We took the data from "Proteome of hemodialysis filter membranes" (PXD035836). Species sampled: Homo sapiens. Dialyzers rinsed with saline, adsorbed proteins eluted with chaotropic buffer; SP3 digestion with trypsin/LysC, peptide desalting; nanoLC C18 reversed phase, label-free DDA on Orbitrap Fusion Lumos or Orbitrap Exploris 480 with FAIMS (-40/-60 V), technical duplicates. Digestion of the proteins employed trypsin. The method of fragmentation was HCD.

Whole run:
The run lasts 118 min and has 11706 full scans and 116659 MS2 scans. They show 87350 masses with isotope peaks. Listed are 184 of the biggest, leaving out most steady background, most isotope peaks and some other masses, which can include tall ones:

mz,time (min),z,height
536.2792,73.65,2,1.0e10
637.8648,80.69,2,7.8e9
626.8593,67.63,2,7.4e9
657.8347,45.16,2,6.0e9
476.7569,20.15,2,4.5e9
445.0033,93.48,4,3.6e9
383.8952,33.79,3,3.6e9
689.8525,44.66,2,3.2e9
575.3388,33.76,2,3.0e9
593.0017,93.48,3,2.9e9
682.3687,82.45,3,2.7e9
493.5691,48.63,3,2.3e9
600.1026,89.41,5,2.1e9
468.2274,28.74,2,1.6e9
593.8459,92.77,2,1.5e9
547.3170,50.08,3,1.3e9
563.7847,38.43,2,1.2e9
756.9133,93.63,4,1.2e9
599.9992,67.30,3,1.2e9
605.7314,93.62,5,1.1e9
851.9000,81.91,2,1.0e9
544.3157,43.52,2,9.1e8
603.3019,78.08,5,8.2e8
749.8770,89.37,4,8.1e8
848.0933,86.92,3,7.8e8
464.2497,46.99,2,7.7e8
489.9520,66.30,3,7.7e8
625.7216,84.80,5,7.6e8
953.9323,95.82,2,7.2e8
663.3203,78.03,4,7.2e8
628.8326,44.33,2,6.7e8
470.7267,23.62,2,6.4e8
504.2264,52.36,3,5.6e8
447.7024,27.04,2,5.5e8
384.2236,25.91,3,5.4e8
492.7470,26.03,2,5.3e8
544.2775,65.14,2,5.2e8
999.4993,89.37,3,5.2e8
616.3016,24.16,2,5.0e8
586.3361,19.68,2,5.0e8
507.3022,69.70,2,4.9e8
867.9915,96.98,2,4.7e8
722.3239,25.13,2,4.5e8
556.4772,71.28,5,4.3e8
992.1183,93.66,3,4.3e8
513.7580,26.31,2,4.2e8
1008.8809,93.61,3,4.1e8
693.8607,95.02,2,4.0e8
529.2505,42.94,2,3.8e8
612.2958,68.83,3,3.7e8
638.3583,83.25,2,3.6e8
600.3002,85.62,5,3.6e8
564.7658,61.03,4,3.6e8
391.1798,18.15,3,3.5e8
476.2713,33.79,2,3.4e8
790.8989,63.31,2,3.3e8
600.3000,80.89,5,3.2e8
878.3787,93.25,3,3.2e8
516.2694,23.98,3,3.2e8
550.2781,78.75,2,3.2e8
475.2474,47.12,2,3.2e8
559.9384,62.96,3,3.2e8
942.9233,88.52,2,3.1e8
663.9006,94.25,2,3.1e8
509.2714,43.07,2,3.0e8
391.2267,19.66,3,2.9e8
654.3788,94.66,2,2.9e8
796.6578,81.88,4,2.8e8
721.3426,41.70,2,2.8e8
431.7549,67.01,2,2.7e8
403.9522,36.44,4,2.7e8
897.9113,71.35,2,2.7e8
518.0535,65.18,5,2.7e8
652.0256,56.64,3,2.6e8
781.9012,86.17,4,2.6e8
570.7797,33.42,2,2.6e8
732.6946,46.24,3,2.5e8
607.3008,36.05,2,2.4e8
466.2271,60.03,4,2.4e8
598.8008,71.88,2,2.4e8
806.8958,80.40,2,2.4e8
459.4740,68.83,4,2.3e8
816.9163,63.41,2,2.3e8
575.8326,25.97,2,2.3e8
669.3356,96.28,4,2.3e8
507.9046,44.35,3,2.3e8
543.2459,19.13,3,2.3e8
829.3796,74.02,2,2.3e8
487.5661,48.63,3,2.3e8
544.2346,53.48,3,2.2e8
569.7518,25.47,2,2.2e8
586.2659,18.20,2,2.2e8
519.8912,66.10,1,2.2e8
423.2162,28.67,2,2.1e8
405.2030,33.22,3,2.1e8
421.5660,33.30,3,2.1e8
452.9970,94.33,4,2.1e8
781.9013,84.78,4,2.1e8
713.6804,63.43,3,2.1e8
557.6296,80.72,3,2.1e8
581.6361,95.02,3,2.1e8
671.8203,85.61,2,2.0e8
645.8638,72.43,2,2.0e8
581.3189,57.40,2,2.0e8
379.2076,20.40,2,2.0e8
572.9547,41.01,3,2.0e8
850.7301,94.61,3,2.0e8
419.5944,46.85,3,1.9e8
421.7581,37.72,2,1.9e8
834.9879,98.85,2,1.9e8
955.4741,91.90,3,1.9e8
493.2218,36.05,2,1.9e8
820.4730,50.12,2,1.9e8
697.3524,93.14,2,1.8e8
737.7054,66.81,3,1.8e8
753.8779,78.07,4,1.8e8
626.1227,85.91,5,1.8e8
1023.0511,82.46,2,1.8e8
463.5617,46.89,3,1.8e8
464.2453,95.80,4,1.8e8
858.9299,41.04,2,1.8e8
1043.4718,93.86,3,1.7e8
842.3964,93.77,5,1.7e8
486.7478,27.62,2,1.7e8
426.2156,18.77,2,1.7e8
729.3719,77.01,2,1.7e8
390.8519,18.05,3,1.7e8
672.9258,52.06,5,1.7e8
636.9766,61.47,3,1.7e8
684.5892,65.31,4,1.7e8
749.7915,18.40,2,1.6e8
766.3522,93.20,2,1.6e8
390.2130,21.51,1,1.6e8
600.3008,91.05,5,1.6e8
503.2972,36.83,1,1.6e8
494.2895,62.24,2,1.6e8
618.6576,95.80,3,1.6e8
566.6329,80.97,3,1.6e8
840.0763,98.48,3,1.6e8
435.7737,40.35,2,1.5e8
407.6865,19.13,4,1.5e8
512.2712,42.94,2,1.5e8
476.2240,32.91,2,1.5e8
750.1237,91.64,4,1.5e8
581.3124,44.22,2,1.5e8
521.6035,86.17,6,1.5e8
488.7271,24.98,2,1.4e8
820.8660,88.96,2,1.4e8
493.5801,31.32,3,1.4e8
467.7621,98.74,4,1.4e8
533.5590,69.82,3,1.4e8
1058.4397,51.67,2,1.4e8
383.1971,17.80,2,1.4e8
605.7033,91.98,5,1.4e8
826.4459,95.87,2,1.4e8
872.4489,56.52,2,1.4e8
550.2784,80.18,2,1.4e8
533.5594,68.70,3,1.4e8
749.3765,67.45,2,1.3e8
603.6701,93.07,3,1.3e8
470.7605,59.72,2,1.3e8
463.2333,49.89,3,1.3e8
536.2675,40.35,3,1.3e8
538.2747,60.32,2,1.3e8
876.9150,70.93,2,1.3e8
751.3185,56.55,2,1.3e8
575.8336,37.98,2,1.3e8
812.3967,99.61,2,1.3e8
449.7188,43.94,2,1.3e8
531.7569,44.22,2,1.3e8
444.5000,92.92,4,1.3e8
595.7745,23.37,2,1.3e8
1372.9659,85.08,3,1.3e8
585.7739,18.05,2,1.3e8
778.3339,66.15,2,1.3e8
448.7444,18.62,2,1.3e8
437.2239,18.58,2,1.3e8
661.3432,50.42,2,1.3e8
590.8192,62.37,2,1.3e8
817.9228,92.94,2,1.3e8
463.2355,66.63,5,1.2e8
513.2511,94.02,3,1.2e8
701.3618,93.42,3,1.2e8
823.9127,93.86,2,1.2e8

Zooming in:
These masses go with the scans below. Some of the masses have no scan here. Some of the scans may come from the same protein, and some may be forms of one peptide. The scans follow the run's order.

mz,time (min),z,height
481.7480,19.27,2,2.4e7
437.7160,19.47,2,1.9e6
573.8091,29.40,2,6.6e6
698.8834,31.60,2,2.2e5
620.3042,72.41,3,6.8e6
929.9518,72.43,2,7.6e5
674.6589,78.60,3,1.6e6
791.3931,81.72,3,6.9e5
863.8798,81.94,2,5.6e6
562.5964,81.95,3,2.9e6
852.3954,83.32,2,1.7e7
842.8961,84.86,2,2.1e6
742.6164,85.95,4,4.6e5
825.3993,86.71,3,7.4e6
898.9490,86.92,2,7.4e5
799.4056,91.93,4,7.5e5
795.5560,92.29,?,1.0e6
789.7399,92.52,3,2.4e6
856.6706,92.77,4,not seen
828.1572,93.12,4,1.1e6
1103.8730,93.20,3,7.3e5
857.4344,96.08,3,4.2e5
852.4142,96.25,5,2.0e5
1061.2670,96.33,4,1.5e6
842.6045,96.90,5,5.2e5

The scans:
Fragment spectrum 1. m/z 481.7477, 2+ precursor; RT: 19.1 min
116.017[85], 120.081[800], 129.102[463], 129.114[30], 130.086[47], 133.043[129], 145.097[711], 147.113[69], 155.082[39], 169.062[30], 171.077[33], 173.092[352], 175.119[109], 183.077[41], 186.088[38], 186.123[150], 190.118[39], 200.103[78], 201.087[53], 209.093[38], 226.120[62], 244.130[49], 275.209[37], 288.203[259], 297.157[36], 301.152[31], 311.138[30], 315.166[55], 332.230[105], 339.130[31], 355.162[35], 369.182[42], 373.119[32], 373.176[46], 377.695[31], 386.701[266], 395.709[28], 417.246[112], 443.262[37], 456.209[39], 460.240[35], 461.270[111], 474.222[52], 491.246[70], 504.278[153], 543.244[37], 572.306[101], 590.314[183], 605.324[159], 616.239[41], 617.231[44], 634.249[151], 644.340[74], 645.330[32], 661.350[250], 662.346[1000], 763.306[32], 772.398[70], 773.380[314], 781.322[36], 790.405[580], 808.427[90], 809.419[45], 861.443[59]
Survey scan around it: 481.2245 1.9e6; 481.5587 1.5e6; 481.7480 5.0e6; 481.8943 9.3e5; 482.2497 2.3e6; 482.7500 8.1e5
Ions assigned: 175.119: y1, 288.203: y2, 417.246: y3, 504.278: y4, 605.324: y5, 662.346: y6, 790.405: y7, 395.709: y7++, 861.443: y8, 173.092: b2, 301.152: b3, 244.130: y4-NH3++, 644.340: y6-H2O, 772.398: y7-H2O, 773.380: y7-NH3, 386.701: y7-H2O++, 155.082: b2-H2O, 145.097: a2, 186.088: int. QG, 200.103: int. AQ, 129.114: Imm-R
Rank 1: TAQGTSELR
Confidence: very strong
From: Ficolin-2 (FCN2, Q15485)

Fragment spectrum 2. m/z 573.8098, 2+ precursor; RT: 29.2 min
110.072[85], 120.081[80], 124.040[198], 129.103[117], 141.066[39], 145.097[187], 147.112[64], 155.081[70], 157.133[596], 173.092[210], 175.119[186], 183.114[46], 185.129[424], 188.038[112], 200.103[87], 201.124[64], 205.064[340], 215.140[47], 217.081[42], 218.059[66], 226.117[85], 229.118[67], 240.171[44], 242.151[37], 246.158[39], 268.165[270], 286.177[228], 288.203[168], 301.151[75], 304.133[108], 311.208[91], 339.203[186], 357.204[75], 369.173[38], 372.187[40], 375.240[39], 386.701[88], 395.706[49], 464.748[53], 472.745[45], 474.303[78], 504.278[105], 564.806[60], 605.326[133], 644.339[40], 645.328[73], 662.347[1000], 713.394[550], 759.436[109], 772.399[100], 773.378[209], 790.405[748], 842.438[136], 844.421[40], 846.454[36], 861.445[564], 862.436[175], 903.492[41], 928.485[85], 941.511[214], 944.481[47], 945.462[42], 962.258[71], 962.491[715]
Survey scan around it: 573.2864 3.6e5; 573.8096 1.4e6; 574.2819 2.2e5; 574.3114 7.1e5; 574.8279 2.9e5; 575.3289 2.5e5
Relative to scan 1, the neutral mass is about 184.12 Da heavier. Recurring here: that scan's y1, y2, y4, y5, y6, y7, y7++ and y8.
Ions assigned: 175.119: y1, 288.203: y2, 504.278: y4, 605.326: y5, 662.347: y6, 790.405: y7, 395.706: y7++, 861.445: y8, 962.491: y9, 185.129: b2, 286.177: b3, 644.339: y6-H2O, 772.399: y7-H2O, 773.378: y7-NH3, 386.701: y7-H2O++, 844.421: y8-NH3, 944.481: y9-H2O, 945.462: y9-NH3, 472.745: y9-H2O++, 268.165: b3-H2O, 339.203: b4-H2O, 157.133: a2, 564.806: precursor-H2O++, 145.097: int. TA-CO, 155.081: int. TA-H2O, 173.092: int. TA, 200.103: int. AQ, 215.140: int. LT, 217.081: int. SE, 301.151: int. TAQ
Rank 1: ALTAQGTSELR
Confidence: very strong
From: Ficolin-2 (FCN2, Q15485)

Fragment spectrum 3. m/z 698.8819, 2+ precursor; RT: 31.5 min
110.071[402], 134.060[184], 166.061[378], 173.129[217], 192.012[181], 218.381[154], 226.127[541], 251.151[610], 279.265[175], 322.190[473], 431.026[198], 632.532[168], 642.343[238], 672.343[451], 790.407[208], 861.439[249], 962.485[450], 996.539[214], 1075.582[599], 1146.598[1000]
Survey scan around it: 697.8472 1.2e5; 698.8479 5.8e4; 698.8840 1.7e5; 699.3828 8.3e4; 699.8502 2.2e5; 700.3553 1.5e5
Against scan 2, this peptide measures about 250.14 Da heavier. The peaks in common include scan 2's y7, y8 and y9.
Ions assigned: 790.407: y7, 861.439: y8, 962.485: y9, 1075.582: y10, 1146.598: y11, 642.343: y12++, 251.151: b2, 322.190: b3, 110.071: Imm-H
Rank 1: IHALTAQGTSELR
Confidence: very strong
From: Ficolin-2 (FCN2, Q15485)

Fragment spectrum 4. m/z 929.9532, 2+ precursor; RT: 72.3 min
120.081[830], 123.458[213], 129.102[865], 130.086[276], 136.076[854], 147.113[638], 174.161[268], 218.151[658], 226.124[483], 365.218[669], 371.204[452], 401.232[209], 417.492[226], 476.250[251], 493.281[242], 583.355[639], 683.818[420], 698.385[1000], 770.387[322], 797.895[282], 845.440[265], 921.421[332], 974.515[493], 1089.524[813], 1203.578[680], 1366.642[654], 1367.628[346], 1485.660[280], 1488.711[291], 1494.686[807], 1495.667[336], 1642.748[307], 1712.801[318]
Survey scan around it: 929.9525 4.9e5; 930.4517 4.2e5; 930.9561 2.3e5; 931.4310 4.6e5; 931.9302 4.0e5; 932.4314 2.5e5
Ions assigned: 147.113: y1, 218.151: y2, 365.218: y3, 493.281: y4, 770.387: y6, 1488.711: y12, 371.204: b3, 583.355: b5, 698.385: b6, 845.440: b7, 1089.524: b9, 1203.578: b10, 1366.642: b11, 683.818: b11++, 1494.686: b12, 1712.801: b14, 129.102: y1-H2O, 130.086: y1-NH3, 476.250: y4-NH3, 120.081: Imm-F, 136.076: Imm-Y
Rank 1: RVDLVDFEDNYQFAK
Confidence: very strong
From: Ficolin-2 (FCN2, Q15485)

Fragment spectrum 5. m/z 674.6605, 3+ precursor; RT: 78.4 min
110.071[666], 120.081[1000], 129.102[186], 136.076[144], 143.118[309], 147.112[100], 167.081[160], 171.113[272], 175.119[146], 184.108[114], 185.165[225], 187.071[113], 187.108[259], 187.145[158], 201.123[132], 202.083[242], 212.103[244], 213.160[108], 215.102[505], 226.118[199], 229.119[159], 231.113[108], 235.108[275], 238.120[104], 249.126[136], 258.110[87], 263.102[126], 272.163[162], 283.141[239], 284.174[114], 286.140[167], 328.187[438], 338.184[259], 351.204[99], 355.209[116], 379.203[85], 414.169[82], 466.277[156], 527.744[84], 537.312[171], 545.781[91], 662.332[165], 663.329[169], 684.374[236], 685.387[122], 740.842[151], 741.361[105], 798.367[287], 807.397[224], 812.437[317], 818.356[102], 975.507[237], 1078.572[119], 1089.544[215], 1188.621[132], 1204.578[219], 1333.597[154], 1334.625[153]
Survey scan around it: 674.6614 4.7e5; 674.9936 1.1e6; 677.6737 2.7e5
Ions assigned: 175.119: y1, 338.184: y2, 466.277: y3, 537.312: y4, 684.374: y5, 812.437: y6, 975.507: y7, 1089.544: y8, 1204.578: y9, 1333.597: y10, 740.842: y11++, 798.367: y12++, 215.102: b2, 328.187: b3, 187.108: a2, 185.165: int. LV-CO, 201.123: int. DL-CO, 213.160: int. LV, 229.119: int. DL, 235.108: int. DF-CO, 263.102: int. DF, 120.081: Imm-F, 136.076: Imm-Y
Rank 1: VDLVDFEDNYQFAKYR
Confidence: very strong
From: Ficolin-2 (FCN2, Q15485)

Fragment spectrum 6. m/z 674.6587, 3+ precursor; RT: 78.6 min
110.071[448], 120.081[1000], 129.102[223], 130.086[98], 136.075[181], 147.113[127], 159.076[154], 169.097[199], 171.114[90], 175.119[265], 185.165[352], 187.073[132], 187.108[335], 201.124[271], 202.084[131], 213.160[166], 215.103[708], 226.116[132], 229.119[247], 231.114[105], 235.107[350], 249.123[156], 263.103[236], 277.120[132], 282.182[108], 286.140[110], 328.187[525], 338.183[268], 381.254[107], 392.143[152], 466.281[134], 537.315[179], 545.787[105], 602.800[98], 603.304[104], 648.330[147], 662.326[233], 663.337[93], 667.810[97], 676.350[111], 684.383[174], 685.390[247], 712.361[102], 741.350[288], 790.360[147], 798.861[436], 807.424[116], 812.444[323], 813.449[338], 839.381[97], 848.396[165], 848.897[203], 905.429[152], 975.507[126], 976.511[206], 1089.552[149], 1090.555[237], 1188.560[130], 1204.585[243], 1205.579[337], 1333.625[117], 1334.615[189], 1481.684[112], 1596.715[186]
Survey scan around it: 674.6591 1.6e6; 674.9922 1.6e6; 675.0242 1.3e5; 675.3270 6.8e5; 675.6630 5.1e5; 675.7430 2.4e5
The same precursor as scan 5 and at about the same time. Recurring here: scan 5's y3, y4, y5, y6, y7, y8, y9 and y10.
Ions assigned: 175.119: y1, 338.183: y2, 466.281: y3, 537.315: y4, 684.383: y5, 812.444: y6, 975.507: y7, 1089.552: y8, 1204.585: y9, 602.800: y9++, 1333.625: y10, 215.103: b2, 328.187: b3, 839.381: y13-NH3++, 187.108: a2, 392.143: int. DFE, 120.081: Imm-F, 136.075: Imm-Y, 603.304: y9++ M+1, 813.449: y6 M+1, 1205.579: y9 M+1
Rank 1: VDLVDFEDNYQFAKYR
Confidence: very strong
From: Ficolin-2 (FCN2, Q15485)

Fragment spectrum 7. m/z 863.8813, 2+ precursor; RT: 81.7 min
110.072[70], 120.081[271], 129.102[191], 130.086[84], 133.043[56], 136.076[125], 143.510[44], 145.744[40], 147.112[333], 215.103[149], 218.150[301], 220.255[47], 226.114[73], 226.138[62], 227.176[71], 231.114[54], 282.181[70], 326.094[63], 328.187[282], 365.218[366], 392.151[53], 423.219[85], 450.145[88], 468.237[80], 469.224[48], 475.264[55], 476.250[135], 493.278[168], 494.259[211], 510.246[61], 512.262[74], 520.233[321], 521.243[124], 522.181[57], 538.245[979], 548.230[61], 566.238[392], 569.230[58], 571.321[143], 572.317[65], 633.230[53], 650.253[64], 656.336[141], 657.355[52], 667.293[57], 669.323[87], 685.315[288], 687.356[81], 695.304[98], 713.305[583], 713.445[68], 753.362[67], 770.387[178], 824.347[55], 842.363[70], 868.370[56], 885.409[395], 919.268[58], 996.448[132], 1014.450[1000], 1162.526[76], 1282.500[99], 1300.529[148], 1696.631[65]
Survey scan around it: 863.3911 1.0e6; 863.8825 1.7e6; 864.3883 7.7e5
Compared with scan 4, this peptide measures about 132.14 Da lighter. Shared peaks include that scan's y1, y2, y3, y4 and y6. Moved by the same mass: that scan's b6 to 566.238 (b5 here), b7 to 713.305 (b6 here).
Ions assigned: 147.112: y1, 218.150: y2, 365.218: y3, 493.278: y4, 656.336: y5, 770.387: y6, 885.409: y7, 1014.450: y8, 1300.529: y10, 215.103: b2, 328.187: b3, 566.238: b5, 713.305: b6, 842.363: b7, 129.102: y1-H2O, 130.086: y1-NH3, 475.264: y4-H2O, 476.250: y4-NH3, 753.362: y6-NH3, 868.370: y7-NH3, 996.448: y8-H2O, 1282.500: y10-H2O, 548.230: b5-H2O, 695.304: b6-H2O, 824.347: b7-H2O, 538.245: a5, 685.315: a6, 522.181: int. EDNY, 120.081: Imm-F, 136.076: Imm-Y
Rank 1: VDLVDFEDNYQFAK + an aluminium ion in place of three protons (+23.958 Da) (site open)
Confidence: strong
From: Ficolin-2 (FCN2, Q15485)

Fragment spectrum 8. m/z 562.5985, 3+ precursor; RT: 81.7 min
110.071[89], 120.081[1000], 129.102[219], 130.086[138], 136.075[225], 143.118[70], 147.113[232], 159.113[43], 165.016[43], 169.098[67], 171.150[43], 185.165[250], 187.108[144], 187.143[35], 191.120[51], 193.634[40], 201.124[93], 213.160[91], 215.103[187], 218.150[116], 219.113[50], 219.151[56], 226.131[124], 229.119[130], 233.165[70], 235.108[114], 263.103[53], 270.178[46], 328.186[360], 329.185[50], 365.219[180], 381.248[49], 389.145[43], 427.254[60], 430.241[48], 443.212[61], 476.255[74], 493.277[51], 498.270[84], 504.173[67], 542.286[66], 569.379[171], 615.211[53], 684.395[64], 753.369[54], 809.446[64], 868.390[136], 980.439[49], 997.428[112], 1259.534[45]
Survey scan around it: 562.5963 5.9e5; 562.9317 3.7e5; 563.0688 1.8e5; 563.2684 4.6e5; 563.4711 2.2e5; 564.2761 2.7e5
Ions assigned: nothing assigned
Rank 1: none found

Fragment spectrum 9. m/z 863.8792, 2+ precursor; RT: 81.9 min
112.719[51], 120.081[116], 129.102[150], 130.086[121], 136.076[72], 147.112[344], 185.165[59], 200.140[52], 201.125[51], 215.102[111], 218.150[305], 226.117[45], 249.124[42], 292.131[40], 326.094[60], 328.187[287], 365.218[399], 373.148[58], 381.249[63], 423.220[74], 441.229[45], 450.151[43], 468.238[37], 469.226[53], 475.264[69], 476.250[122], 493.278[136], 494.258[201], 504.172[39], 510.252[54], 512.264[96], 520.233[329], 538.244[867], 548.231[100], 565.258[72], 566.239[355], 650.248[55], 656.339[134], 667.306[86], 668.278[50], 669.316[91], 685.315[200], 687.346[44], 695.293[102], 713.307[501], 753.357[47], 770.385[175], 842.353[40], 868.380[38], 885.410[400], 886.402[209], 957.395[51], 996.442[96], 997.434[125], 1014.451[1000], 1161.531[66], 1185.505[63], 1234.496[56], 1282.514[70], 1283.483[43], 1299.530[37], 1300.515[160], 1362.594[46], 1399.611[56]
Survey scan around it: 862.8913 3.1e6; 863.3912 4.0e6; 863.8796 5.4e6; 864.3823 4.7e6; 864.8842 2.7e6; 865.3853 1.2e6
Same precursor as scan 7 and at about the same time. The peaks in common include that scan's y2, y3, y4, y5, y6, y7, y8 and y10.
Ions assigned: 147.112: y1, 218.150: y2, 365.218: y3, 493.278: y4, 656.339: y5, 770.385: y6, 885.410: y7, 1014.451: y8, 1161.531: y9, 1300.515: y10, 215.102: b2, 328.187: b3, 566.239: b5, 713.307: b6, 842.353: b7, 1234.496: b10, 129.102: y1-H2O, 130.086: y1-NH3, 200.140: y2-H2O, 201.125: y2-NH3, 475.264: y4-H2O, 476.250: y4-NH3, 753.357: y6-NH3, 868.380: y7-NH3, 996.442: y8-H2O, 997.434: y8-NH3, 1283.483: y10-NH3, 548.231: b5-H2O, 695.293: b6-H2O, 538.244: a5, 685.315: a6, 292.131: int. YQ, 120.081: Imm-F, 136.076: Imm-Y
Rank 1: VDLVDFEDNYQFAK, carrying an aluminium ion in place of three protons (+23.958 Da) at an undetermined site
Confidence: strong
From: Ficolin-2 (FCN2, Q15485)

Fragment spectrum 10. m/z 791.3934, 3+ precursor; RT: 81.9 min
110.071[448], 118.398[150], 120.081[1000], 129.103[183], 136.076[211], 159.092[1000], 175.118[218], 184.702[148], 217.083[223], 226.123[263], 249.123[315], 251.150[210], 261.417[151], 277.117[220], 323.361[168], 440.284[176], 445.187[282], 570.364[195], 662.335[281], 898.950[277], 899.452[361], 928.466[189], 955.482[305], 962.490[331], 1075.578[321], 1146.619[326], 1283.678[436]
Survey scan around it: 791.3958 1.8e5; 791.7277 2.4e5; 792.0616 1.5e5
Relative to scan 3, the neutral mass is about 975.41 Da heavier. The peaks in common include that scan's y9, y10 and y11.
Ions assigned: 175.118: y1, 662.335: y6, 962.490: y9, 1075.578: y10, 1146.619: y11, 1283.678: y12, 898.950: y17++, 955.482: y18++, 277.117: b2, 445.187: b3-H2O, 249.123: a2, 217.083: int. SE, 251.150: int. IH, 110.071: Imm-H, 120.081: Imm-F, 159.092: Imm-W, 899.452: y17++ M+1
Rank 1: EFWLGNDNIHALTAQGTSELR
Confidence: strong
From: Ficolin-2 (FCN2, Q15485)

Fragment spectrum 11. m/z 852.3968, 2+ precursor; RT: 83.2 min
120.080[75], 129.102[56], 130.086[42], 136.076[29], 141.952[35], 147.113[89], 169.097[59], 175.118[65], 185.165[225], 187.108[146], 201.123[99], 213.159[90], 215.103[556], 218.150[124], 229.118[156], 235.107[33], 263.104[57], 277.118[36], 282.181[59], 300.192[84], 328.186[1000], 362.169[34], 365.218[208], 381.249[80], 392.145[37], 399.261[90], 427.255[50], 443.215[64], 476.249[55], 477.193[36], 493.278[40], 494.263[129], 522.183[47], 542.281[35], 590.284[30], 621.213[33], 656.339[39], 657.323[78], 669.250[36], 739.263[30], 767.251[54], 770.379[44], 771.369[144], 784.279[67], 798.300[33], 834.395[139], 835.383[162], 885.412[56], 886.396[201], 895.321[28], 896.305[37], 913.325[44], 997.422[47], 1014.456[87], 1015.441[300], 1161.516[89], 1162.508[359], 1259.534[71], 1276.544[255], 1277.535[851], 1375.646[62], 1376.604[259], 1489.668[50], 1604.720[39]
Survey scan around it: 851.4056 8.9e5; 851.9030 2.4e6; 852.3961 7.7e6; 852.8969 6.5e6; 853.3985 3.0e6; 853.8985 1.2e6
Against scan 9, this peptide measures about 22.96 Da lighter. Shared peaks include scan 9's b2, b3, y1, y2, y3, y4 and y5. Shifted by that mass: scan 9's y10 to 1277.535.
Ions assigned: 147.113: y1, 218.150: y2, 365.218: y3, 493.278: y4, 656.339: y5, 771.369: y6, 886.396: y7, 1015.441: y8, 1162.508: y9, 1277.535: y10, 1376.604: y11, 1489.668: y12, 1604.720: y13, 215.103: b2, 328.186: b3, 427.255: b4, 542.281: b5, 129.102: y1-H2O, 130.086: y1-NH3, 201.123: y2-NH3, 476.249: y4-NH3, 997.422: y8-H2O, 1259.534: y10-H2O, 187.108: a2, 300.192: a3, 399.261: a4, 185.165: int. LV-CO, 213.159: int. LV, 229.118: int. DL, 235.107: int. DF-CO, 263.104: int. DF, 277.118: int. FE, 362.169: int. VDF, 392.145: int. DFE, 443.215: int. DLVD, 522.183: int. DN(deam)YQ, 120.080: Imm-F, 136.076: Imm-Y
Rank 1: VDLVDFEDN(deam)YQFAK
Confidence: weak
Other contenders: VDLVDFEDNYQ(deam)FAK, weak
From: Ficolin-2 (FCN2, Q15485)

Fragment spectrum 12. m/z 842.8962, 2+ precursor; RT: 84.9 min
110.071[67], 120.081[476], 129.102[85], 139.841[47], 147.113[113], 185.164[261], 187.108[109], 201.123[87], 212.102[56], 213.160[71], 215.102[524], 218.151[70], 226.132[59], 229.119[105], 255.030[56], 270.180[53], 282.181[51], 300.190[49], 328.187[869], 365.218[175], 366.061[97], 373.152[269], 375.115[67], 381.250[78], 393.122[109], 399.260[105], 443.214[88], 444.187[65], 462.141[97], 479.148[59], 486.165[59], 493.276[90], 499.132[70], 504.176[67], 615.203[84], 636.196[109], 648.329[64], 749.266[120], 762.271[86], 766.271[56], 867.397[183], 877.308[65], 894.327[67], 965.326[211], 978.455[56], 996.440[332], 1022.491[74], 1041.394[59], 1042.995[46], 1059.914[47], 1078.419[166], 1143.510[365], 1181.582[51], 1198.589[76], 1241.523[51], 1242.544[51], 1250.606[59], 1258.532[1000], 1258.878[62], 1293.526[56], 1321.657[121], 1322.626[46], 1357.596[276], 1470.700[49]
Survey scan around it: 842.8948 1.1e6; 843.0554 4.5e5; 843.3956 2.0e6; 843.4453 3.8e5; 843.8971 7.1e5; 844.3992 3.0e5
Against scan 9, this peptide measures about 41.97 Da lighter. The peaks in common include scan 9's b2, b3, y1, y2, y3 and y4. Shifted by that mass: scan 9's y10 to 1258.532.
Ions assigned: 147.113: y1, 218.151: y2, 365.218: y3, 493.276: y4, 867.397: y7, 996.440: y8, 1143.510: y9, 1258.532: y10, 1357.596: y11, 1470.700: y12, 215.102: b2, 328.187: b3, 129.102: y1-H2O, 201.123: y2-NH3, 187.108: a2, 300.190: a3, 185.164: int. LV-CO, 213.160: int. LV, 229.119: int. DL, 443.214: int. DLVD, 504.176: int. ED(-h2o)NY, 120.081: Imm-F
Rank 1: VDLVDFED(-h2o)NYQFAK
Confidence: strong
From: Ficolin-2 (FCN2, Q15485)

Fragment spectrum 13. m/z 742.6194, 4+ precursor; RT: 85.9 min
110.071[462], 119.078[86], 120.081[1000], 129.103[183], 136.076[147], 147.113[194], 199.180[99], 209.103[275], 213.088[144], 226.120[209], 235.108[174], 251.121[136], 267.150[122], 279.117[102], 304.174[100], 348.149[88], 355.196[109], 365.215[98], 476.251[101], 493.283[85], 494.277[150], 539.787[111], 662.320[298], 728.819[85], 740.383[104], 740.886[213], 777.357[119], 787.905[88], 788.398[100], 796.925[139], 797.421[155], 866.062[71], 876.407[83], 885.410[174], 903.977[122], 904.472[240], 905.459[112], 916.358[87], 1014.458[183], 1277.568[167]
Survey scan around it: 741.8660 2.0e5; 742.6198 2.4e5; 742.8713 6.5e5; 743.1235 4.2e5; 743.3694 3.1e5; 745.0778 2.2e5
Against scan 4, this peptide measures about 1108.56 Da heavier. Recurring here: scan 4's y1, y3 and y4.
Ions assigned: 147.113: y1, 365.215: y3, 493.283: y4, 885.410: y7, 1014.458: y8, 209.103: b2, 494.277: b5, 740.383: b14++, 796.925: b15++, 903.977: b17++, 129.103: y1-H2O, 476.251: y4-NH3, 304.174: b3-H2O, 662.320: b7-NH3, 787.905: b15-H2O++, 788.398: b15-NH3++, 110.071: Imm-H, 120.081: Imm-F, 136.076: Imm-Y, 797.421: b15++ M+1, 904.472: b17++ M+1
Rank 1: HALTAQGTSELRVDLVDFEDNYQFAK
Confidence: strong
From: Ficolin-2 (FCN2, Q15485)

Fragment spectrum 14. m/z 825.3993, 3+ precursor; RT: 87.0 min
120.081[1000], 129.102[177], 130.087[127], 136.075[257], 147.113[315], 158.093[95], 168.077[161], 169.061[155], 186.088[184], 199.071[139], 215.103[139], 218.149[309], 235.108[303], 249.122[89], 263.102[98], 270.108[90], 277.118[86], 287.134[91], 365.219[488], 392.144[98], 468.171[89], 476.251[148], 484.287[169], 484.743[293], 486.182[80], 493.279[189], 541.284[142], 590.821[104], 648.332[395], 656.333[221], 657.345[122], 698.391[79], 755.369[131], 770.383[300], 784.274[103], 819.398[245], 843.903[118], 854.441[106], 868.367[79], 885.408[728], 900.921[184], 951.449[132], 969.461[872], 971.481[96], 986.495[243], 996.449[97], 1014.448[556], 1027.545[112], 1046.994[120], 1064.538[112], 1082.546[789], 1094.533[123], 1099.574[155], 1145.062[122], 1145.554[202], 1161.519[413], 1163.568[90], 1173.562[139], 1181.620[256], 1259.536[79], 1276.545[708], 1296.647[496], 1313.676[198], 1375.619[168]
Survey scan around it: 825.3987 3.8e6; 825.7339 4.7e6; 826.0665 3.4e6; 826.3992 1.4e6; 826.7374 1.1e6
Relative to scan 13, this peptide measures about 493.27 Da lighter. Shared peaks include that scan's y1, y3, y4, y7 and y8. Shifted by that mass, divided by the ion's charge: that scan's b17++ to 657.345 (b12++ here).
Ions assigned: 147.113: y1, 218.149: y2, 365.219: y3, 493.279: y4, 656.333: y5, 770.383: y6, 885.408: y7, 1014.448: y8, 1161.519: y9, 1276.545: y10, 1375.619: y11, 1094.533: y18++, 1145.062: y19++, 1173.562: y20++, 186.088: b2, 287.134: b3, 986.495: b9, 1099.574: b10, 1313.676: b12, 657.345: b12++, 129.102: y1-H2O, 130.087: y1-NH3, 476.251: y4-NH3, 996.449: y8-H2O, 1259.536: y10-NH3, 168.077: b2-H2O, 169.061: b2-NH3, 270.108: b3-NH3, 486.182: b5-NH3, 755.369: b7-NH3, 854.441: b8-NH3, 969.461: b9-NH3, 484.743: b9-H2O++, 1082.546: b10-NH3, 541.284: b10-H2O++, 1181.620: b11-NH3, 590.821: b11-H2O++, 1296.647: b12-NH3, 648.332: b12-H2O++, 843.903: b15-H2O++, 900.921: b16-H2O++, 158.093: a2, 819.398: precursor-H2O+++, 215.103: int. VD, 235.108: int. DF-CO, 249.122: int. FE-CO, 263.102: int. DF, 277.118: int. FE, 392.144: int. DFE, 484.287: int. LRVD, 120.081: Imm-F, 136.075: Imm-Y, 1145.554: y19++ M+1
Rank 1: QGTSELRVDLVDFEDNYQFAK
Confidence: very strong
From: Ficolin-2 (FCN2, Q15485)

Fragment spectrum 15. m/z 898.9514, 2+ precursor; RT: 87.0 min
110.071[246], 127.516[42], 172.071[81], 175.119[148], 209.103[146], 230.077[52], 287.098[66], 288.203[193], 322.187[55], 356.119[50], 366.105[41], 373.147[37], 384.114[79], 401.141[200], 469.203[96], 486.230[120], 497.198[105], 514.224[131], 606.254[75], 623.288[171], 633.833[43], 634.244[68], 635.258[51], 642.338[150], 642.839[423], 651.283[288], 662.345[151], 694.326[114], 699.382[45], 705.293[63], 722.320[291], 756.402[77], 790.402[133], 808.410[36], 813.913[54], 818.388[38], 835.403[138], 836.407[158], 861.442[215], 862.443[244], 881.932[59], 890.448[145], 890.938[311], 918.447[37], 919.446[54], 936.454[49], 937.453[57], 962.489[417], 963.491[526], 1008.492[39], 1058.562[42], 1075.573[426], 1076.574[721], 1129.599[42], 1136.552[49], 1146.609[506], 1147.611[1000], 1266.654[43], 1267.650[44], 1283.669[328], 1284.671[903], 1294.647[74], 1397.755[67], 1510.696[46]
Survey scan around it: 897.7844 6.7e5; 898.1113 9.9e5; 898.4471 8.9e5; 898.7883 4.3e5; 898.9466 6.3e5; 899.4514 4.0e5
Compared with scan 3, the neutral mass is about 400.14 Da heavier. Shared peaks include that scan's y7, y8, y9, y10, y11 and y12++. Shifted by that mass: scan 3's b2 to 651.283 (b6 here), b3 to 722.320 (b7 here).
Ions assigned: 175.119: y1, 288.203: y2, 662.345: y6, 790.402: y7, 861.442: y8, 962.489: y9, 1075.573: y10, 1146.609: y11, 1283.669: y12, 642.338: y12++, 172.071: b2, 287.098: b3, 401.141: b4, 514.224: b5, 651.283: b6, 722.320: b7, 835.403: b8, 936.454: b9, 384.114: b4-NH3, 497.198: b5-NH3, 705.293: b7-NH3, 918.447: b9-H2O, 373.147: a4, 486.230: a5, 623.288: a6, 694.326: a7, 209.103: int. HA, 230.077: int. ND, 322.187: int. IHA, 110.071: Imm-H, 937.453: b9 M+1
Rank 1: GNDNIHALTAQGTSELR
Confidence: very strong
From: Ficolin-2 (FCN2, Q15485)

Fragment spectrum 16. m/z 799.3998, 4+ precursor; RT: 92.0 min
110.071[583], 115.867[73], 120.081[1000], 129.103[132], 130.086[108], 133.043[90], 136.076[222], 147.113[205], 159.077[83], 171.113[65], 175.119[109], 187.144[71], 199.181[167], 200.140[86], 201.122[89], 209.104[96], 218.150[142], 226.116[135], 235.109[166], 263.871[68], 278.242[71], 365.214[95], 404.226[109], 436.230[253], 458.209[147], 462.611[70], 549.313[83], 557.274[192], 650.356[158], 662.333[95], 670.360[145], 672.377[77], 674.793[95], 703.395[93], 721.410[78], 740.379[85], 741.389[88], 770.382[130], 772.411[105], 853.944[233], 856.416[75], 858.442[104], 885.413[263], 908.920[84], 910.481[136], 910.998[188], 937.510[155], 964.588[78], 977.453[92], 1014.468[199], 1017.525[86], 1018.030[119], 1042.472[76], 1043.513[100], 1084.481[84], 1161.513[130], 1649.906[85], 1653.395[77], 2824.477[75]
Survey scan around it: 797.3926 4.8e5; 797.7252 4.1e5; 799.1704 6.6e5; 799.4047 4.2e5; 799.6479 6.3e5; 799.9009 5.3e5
Compared with scan 13, this peptide measures about 227.12 Da heavier. Recurring here: scan 13's y1, y3, y7 and y8. Shifted by that mass, divided by the ion's charge: scan 13's b2 to 436.230 (b4 here), b5 to 721.410 (b7 here), b14++ to 853.944 (b16++ here), b15++ to 910.481 (b17++ here), b17++ to 1017.525 (b19++ here).
Ions assigned: 147.113: y1, 218.150: y2, 365.214: y3, 770.382: y6, 885.413: y7, 1014.468: y8, 1161.513: y9, 436.230: b4, 549.313: b5, 650.356: b6, 721.410: b7, 853.944: b16++, 910.481: b17++, 1017.525: b19++, 129.103: y1-H2O, 130.086: y1-NH3, 201.122: y2-NH3, 703.395: b7-H2O, 200.140: a2, 159.077: int. GT, 209.104: int. HA, 110.071: Imm-H, 120.081: Imm-F, 136.076: Imm-Y, 1018.030: b19++ M+1
Rank 1: NIHALTAQGTSELRVDLVDFEDNYQFAK
Confidence: strong
From: Ficolin-2 (FCN2, Q15485)

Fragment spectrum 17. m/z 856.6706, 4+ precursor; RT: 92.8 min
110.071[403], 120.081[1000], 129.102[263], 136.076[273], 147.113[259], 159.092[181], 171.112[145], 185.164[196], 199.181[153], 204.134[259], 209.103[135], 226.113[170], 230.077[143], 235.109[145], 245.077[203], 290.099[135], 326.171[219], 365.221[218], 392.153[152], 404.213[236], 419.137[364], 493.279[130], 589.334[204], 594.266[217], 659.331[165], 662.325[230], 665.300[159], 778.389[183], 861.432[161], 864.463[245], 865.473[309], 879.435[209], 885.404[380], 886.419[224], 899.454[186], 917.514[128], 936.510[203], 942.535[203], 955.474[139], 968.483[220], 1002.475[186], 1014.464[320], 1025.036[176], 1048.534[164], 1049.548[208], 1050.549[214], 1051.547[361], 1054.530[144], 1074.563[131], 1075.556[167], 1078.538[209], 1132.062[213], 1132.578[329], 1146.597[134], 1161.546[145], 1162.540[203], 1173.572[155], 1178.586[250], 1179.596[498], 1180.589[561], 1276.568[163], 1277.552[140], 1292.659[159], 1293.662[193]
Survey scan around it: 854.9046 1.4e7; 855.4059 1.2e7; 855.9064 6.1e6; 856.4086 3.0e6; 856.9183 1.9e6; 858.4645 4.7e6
Compared with scan 16, the neutral mass is about 229.08 Da heavier. Recurring here: scan 16's y1, y3, y7 and y8. Shifted by that mass, divided by the ion's charge: that scan's b4 to 665.300 (b6 here), b5 to 778.389 (b7 here), b6 to 879.435 (b8 here), b16++ to 968.483 (b18++ here), b17++ to 1025.036 (b19++ here).
Ions assigned: 147.113: y1, 365.221: y3, 493.279: y4, 885.404: y7, 1014.464: y8, 1161.546: y9, 1276.568: y10, 1173.572: y20++, 230.077: b2, 594.266: b5, 665.300: b6, 778.389: b7, 879.435: b8, 1078.538: b10, 662.325: b13++, 861.432: b16++, 968.483: b18++, 1025.036: b19++, 1074.563: b20++, 1132.062: b21++, 129.102: y1-H2O, 110.071: Imm-H, 120.081: Imm-F, 136.076: Imm-Y, 1162.540: y9 M+1
Rank 1: NDNIHALTAQGTSELRVDLVDFEDNYQFAK
Confidence: very strong
From: Ficolin-2 (FCN2, Q15485)

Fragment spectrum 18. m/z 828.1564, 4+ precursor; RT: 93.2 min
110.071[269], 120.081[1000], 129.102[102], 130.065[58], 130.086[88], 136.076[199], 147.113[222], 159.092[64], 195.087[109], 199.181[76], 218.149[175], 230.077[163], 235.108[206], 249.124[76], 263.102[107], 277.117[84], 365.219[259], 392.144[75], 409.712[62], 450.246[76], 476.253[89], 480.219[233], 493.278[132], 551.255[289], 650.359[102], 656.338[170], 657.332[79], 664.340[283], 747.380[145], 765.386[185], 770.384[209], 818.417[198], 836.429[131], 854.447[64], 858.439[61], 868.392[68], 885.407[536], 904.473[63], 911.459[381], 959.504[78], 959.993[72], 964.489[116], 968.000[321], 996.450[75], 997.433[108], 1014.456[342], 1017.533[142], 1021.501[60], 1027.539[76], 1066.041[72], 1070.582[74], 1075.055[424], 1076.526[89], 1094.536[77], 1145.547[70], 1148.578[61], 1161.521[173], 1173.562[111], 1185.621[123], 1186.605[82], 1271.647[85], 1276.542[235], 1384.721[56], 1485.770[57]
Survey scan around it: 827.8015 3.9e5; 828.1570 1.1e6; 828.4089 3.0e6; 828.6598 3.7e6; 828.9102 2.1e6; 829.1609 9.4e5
Compared with scan 17, this peptide measures about 114.06 Da lighter. The peaks in common include scan 17's y1, y3, y4, y7, y8, y9, y10 and y20++. Moved by the same mass: scan 17's b5 to 480.219 (b4 here), b6 to 551.255 (b5 here), b7 to 664.340 (b6 here), b8 to 765.386 (b7 here), b10 to 964.489 (b9 here).
Ions assigned: 147.113: y1, 218.149: y2, 365.219: y3, 493.278: y4, 656.338: y5, 770.384: y6, 885.407: y7, 1014.456: y8, 1161.521: y9, 1276.542: y10, 1094.536: y18++, 1173.562: y20++, 230.077: b2, 480.219: b4, 551.255: b5, 664.340: b6, 765.386: b7, 836.429: b8, 964.489: b9, 1021.501: b10, 911.459: b17++, 968.000: b18++, 1017.533: b19++, 1075.055: b20++, 1148.578: b21++, 129.102: y1-H2O, 130.086: y1-NH3, 476.253: y4-NH3, 868.392: y7-NH3, 996.450: y8-H2O, 997.433: y8-NH3, 747.380: b7-H2O, 818.417: b8-H2O, 409.712: b8-H2O++, 1066.041: b20-H2O++, 235.108: int. DF-CO, 249.124: int. FE-CO, 263.102: int. DF, 277.117: int. FE, 392.144: int. DFE, 110.071: Imm-H, 120.081: Imm-F, 136.076: Imm-Y
Rank 1: DNIHALTAQGTSELRVDLVDFEDNYQFAK
Confidence: very strong
From: Ficolin-2 (FCN2, Q15485)

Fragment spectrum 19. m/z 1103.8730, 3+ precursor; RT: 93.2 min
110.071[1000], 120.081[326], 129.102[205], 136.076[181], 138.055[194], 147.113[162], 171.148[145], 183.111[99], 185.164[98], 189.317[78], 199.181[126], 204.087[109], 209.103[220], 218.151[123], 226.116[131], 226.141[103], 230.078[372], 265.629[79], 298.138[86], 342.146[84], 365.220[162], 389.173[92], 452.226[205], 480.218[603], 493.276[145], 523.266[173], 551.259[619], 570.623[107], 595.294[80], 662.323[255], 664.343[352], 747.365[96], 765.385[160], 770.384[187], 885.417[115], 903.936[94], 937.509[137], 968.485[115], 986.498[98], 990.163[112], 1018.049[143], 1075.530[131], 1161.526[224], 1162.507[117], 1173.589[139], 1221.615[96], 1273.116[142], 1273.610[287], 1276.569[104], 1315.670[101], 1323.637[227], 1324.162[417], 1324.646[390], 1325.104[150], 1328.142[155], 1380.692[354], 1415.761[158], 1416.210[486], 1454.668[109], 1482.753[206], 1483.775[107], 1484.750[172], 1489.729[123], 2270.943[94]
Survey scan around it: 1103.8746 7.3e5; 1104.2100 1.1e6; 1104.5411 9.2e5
The same neutral mass as scan 18, at another charge and at about the same time. Shared peaks include scan 18's y1, y2, y3, y4, y6, y7, y9 and y10.
Ions assigned: 147.113: y1, 218.151: y2, 365.220: y3, 183.111: y3++, 493.276: y4, 770.384: y6, 885.417: y7, 1161.526: y9, 1276.569: y10, 986.498: y16++, 1173.589: y20++, 1273.116: y22++, 1323.637: y23++, 230.078: b2, 480.218: b4, 551.259: b5, 664.343: b6, 765.385: b7, 129.102: y1-H2O, 452.226: a4, 523.266: a5, 209.103: int. HA, 110.071: Imm-H, 120.081: Imm-F, 136.076: Imm-Y, 1273.610: y22++ M+1
Rank 1: DNIHALTAQGTSELRVDLVDFEDNYQFAK
Confidence: very strong
From: Ficolin-2 (FCN2, Q15485)

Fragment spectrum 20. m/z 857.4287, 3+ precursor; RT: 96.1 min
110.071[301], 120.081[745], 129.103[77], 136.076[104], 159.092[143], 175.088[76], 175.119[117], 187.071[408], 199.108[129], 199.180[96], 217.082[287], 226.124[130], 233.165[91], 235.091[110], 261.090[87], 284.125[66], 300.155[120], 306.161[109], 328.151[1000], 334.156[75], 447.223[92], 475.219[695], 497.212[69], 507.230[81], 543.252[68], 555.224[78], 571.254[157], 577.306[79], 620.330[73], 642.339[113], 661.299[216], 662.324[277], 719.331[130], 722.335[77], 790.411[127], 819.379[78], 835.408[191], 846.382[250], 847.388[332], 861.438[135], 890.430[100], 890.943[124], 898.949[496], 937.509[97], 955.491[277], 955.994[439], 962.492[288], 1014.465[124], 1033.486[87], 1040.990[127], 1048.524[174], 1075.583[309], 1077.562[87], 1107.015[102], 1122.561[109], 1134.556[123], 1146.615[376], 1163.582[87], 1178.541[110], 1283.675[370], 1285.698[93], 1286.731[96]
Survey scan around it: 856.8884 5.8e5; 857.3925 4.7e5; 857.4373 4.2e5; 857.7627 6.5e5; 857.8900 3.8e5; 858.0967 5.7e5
Relative to scan 10, this peptide measures about 198.11 Da heavier. Recurring here: scan 10's y1, y9, y10, y11, y12, y17++ and y18++. Moved by the same mass: scan 10's b2 to 475.219 (b4 here).
Ions assigned: 175.119: y1, 790.411: y7, 861.438: y8, 962.492: y9, 1075.583: y10, 1146.615: y11, 1283.675: y12, 642.339: y12++, 898.949: y17++, 955.491: y18++, 1048.524: y19++, 199.108: b2, 328.151: b3, 475.219: b4, 661.299: b5, 890.943: b16++, 890.430: y17-NH3++, 300.155: a3, 447.223: a4, 187.071: int. GE, 217.082: int. SE, 306.161: int. FW-CO, 334.156: int. FW, 110.071: Imm-H, 120.081: Imm-F, 159.092: Imm-W, 955.994: y18++ M+1
Rank 1: (fo)-LGEFWLGNDNIHALTAQGTSELR
Confidence: strong
From: Ficolin-2 (FCN2, Q15485)

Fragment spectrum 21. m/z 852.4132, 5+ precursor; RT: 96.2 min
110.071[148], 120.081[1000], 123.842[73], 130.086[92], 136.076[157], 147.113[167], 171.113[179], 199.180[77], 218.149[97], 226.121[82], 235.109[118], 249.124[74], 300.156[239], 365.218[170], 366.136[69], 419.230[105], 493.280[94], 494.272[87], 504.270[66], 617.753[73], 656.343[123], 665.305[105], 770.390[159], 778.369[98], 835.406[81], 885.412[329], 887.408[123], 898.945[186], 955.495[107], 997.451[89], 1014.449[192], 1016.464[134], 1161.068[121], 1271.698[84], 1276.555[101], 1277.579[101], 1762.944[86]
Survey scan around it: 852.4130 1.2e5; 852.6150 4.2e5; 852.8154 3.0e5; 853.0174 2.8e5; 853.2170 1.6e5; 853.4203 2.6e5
Ions assigned: 147.113: y1, 218.149: y2, 365.218: y3, 493.280: y4, 656.343: y5, 770.390: y6, 885.412: y7, 1014.449: y8, 1276.555: y10, 171.113: b2, 300.156: b3, 665.305: b5, 778.369: b6, 835.406: b7, 130.086: y1-NH3, 110.071: Imm-H, 120.081: Imm-F, 136.076: Imm-Y
Rank 1: LGEFW(diox)LGNDNIHALTAQGTSELRVDLVDFEDNYQFAK
Confidence: very weak
From: Ficolin-2 (FCN2, Q15485), if the peptide is right

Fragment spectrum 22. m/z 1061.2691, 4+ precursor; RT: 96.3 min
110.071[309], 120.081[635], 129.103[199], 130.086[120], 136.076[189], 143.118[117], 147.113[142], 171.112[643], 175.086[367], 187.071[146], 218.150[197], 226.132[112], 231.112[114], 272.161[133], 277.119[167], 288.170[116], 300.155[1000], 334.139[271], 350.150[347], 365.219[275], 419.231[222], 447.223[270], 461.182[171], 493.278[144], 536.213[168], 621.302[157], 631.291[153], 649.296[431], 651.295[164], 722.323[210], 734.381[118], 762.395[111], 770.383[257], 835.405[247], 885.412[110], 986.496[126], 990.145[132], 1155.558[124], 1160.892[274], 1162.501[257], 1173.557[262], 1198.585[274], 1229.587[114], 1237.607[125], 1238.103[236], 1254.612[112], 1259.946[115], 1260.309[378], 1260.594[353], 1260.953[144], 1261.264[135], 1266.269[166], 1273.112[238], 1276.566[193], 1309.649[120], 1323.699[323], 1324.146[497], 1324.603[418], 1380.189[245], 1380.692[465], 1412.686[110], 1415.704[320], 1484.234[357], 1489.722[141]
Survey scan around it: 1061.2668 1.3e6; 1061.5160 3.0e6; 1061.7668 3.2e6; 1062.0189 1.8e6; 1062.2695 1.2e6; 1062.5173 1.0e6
Compared with scan 17, the neutral mass is about 818.39 Da heavier. Shared peaks include scan 17's y1, y3, y4, y7, y10 and y20++. Shifted by that mass: that scan's b5 to 1412.686 (b12 here).
Ions assigned: 147.113: y1, 218.150: y2, 365.219: y3, 493.278: y4, 770.383: y6, 885.412: y7, 1276.566: y10, 986.496: y16++, 1173.557: y20++, 1237.607: y21++, 1273.112: y22++, 1380.189: y24++, 1415.704: y25++, 1484.234: y26++, 1160.892: y31+++, 1198.585: y32+++, 171.112: b2, 300.155: b3, 447.223: b4, 649.296: b5, 762.395: b6, 1162.501: b10, 1412.686: b12, 129.103: y1-H2O, 130.086: y1-NH3, 631.291: b5-H2O, 143.118: a2, 272.161: a3, 419.231: a4, 621.302: a5, 187.071: int. GE, 277.119: int. EF, 334.139: int. GEF, 350.150: int. FW(ox), 536.213: int. GEFW(ox), 110.071: Imm-H, 120.081: Imm-F, 136.076: Imm-Y, 1238.103: y21++ M+1, 1380.692: y24++ M+1
Rank 1: LGEFW(ox)LGNDNIHALTAQGTSELRVDLVDFEDNYQFAK
Confidence: moderate
From: Ficolin-2 (FCN2, Q15485), if the peptide is right

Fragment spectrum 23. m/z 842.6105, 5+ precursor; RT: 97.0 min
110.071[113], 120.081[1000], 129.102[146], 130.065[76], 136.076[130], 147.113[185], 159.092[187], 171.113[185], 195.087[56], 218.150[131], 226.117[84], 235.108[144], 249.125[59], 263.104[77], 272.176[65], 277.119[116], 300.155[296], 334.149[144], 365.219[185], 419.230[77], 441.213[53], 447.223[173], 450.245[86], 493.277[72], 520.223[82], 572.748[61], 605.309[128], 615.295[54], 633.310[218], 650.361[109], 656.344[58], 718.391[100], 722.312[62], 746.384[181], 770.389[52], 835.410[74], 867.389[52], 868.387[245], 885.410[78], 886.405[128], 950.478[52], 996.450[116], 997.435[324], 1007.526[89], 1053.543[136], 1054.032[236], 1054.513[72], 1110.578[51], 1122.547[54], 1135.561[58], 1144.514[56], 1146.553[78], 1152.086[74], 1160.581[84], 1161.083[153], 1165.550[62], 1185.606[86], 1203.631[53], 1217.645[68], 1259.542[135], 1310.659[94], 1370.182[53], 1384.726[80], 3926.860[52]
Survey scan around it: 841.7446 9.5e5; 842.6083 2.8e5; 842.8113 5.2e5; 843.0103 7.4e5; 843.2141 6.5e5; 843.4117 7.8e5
Ions assigned: nothing assigned
Rank 1: unknown

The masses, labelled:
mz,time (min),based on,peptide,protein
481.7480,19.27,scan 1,TAQGTSELR,FCN2
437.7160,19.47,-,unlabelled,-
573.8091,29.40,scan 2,ALTAQGTSELR,FCN2
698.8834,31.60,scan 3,IHALTAQGTSELR,FCN2
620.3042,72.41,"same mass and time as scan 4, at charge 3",RVDLVDFEDNYQFAK,FCN2
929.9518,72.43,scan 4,RVDLVDFEDNYQFAK,FCN2
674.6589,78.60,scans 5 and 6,VDLVDFEDNYQFAKYR,FCN2
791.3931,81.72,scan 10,EFWLGNDNIHALTAQGTSELR,FCN2
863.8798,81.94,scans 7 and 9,VDLVDFEDNYQFAK with an aluminium ion in place of three protons (+23.958 Da) (unlocalised),FCN2
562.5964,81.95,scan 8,unlabelled,-
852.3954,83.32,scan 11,VDLVDFEDN(deam)YQFAK (site uncertain),FCN2
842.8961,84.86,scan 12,VDLVDFED(-h2o)NYQFAK,FCN2
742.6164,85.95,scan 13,HALTAQGTSELRVDLVDFEDNYQFAK,FCN2
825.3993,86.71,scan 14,QGTSELRVDLVDFEDNYQFAK,FCN2
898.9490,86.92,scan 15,GNDNIHALTAQGTSELR,FCN2
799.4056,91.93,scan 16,NIHALTAQGTSELRVDLVDFEDNYQFAK,FCN2
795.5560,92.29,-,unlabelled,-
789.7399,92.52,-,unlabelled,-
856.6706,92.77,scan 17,NDNIHALTAQGTSELRVDLVDFEDNYQFAK,FCN2
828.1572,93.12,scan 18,DNIHALTAQGTSELRVDLVDFEDNYQFAK,FCN2
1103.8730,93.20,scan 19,DNIHALTAQGTSELRVDLVDFEDNYQFAK,FCN2
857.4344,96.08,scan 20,(fo)-LGEFWLGNDNIHALTAQGTSELR,FCN2
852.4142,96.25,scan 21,LGEFW(diox)LGNDNIHALTAQGTSELRVDLVDFEDNYQFAK (only a guess),"FCN2, if the peptide is right"
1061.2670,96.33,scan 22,LGEFW(ox)LGNDNIHALTAQGTSELRVDLVDFEDNYQFAK (uncertain),"FCN2, if the peptide is right"
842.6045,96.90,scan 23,unlabelled,-

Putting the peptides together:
- Scans 1, 2, 3, 4, 5, 6, 7, 9, 10, 11, 12, 13, 14, 15, 16, 17, 18, 19 and 20: 14 peptides of Ficolin-2 (FCN2, Q15485). These scans cover residues 170-208 of its 313 residues. Scans 21 and 22 may belong here too.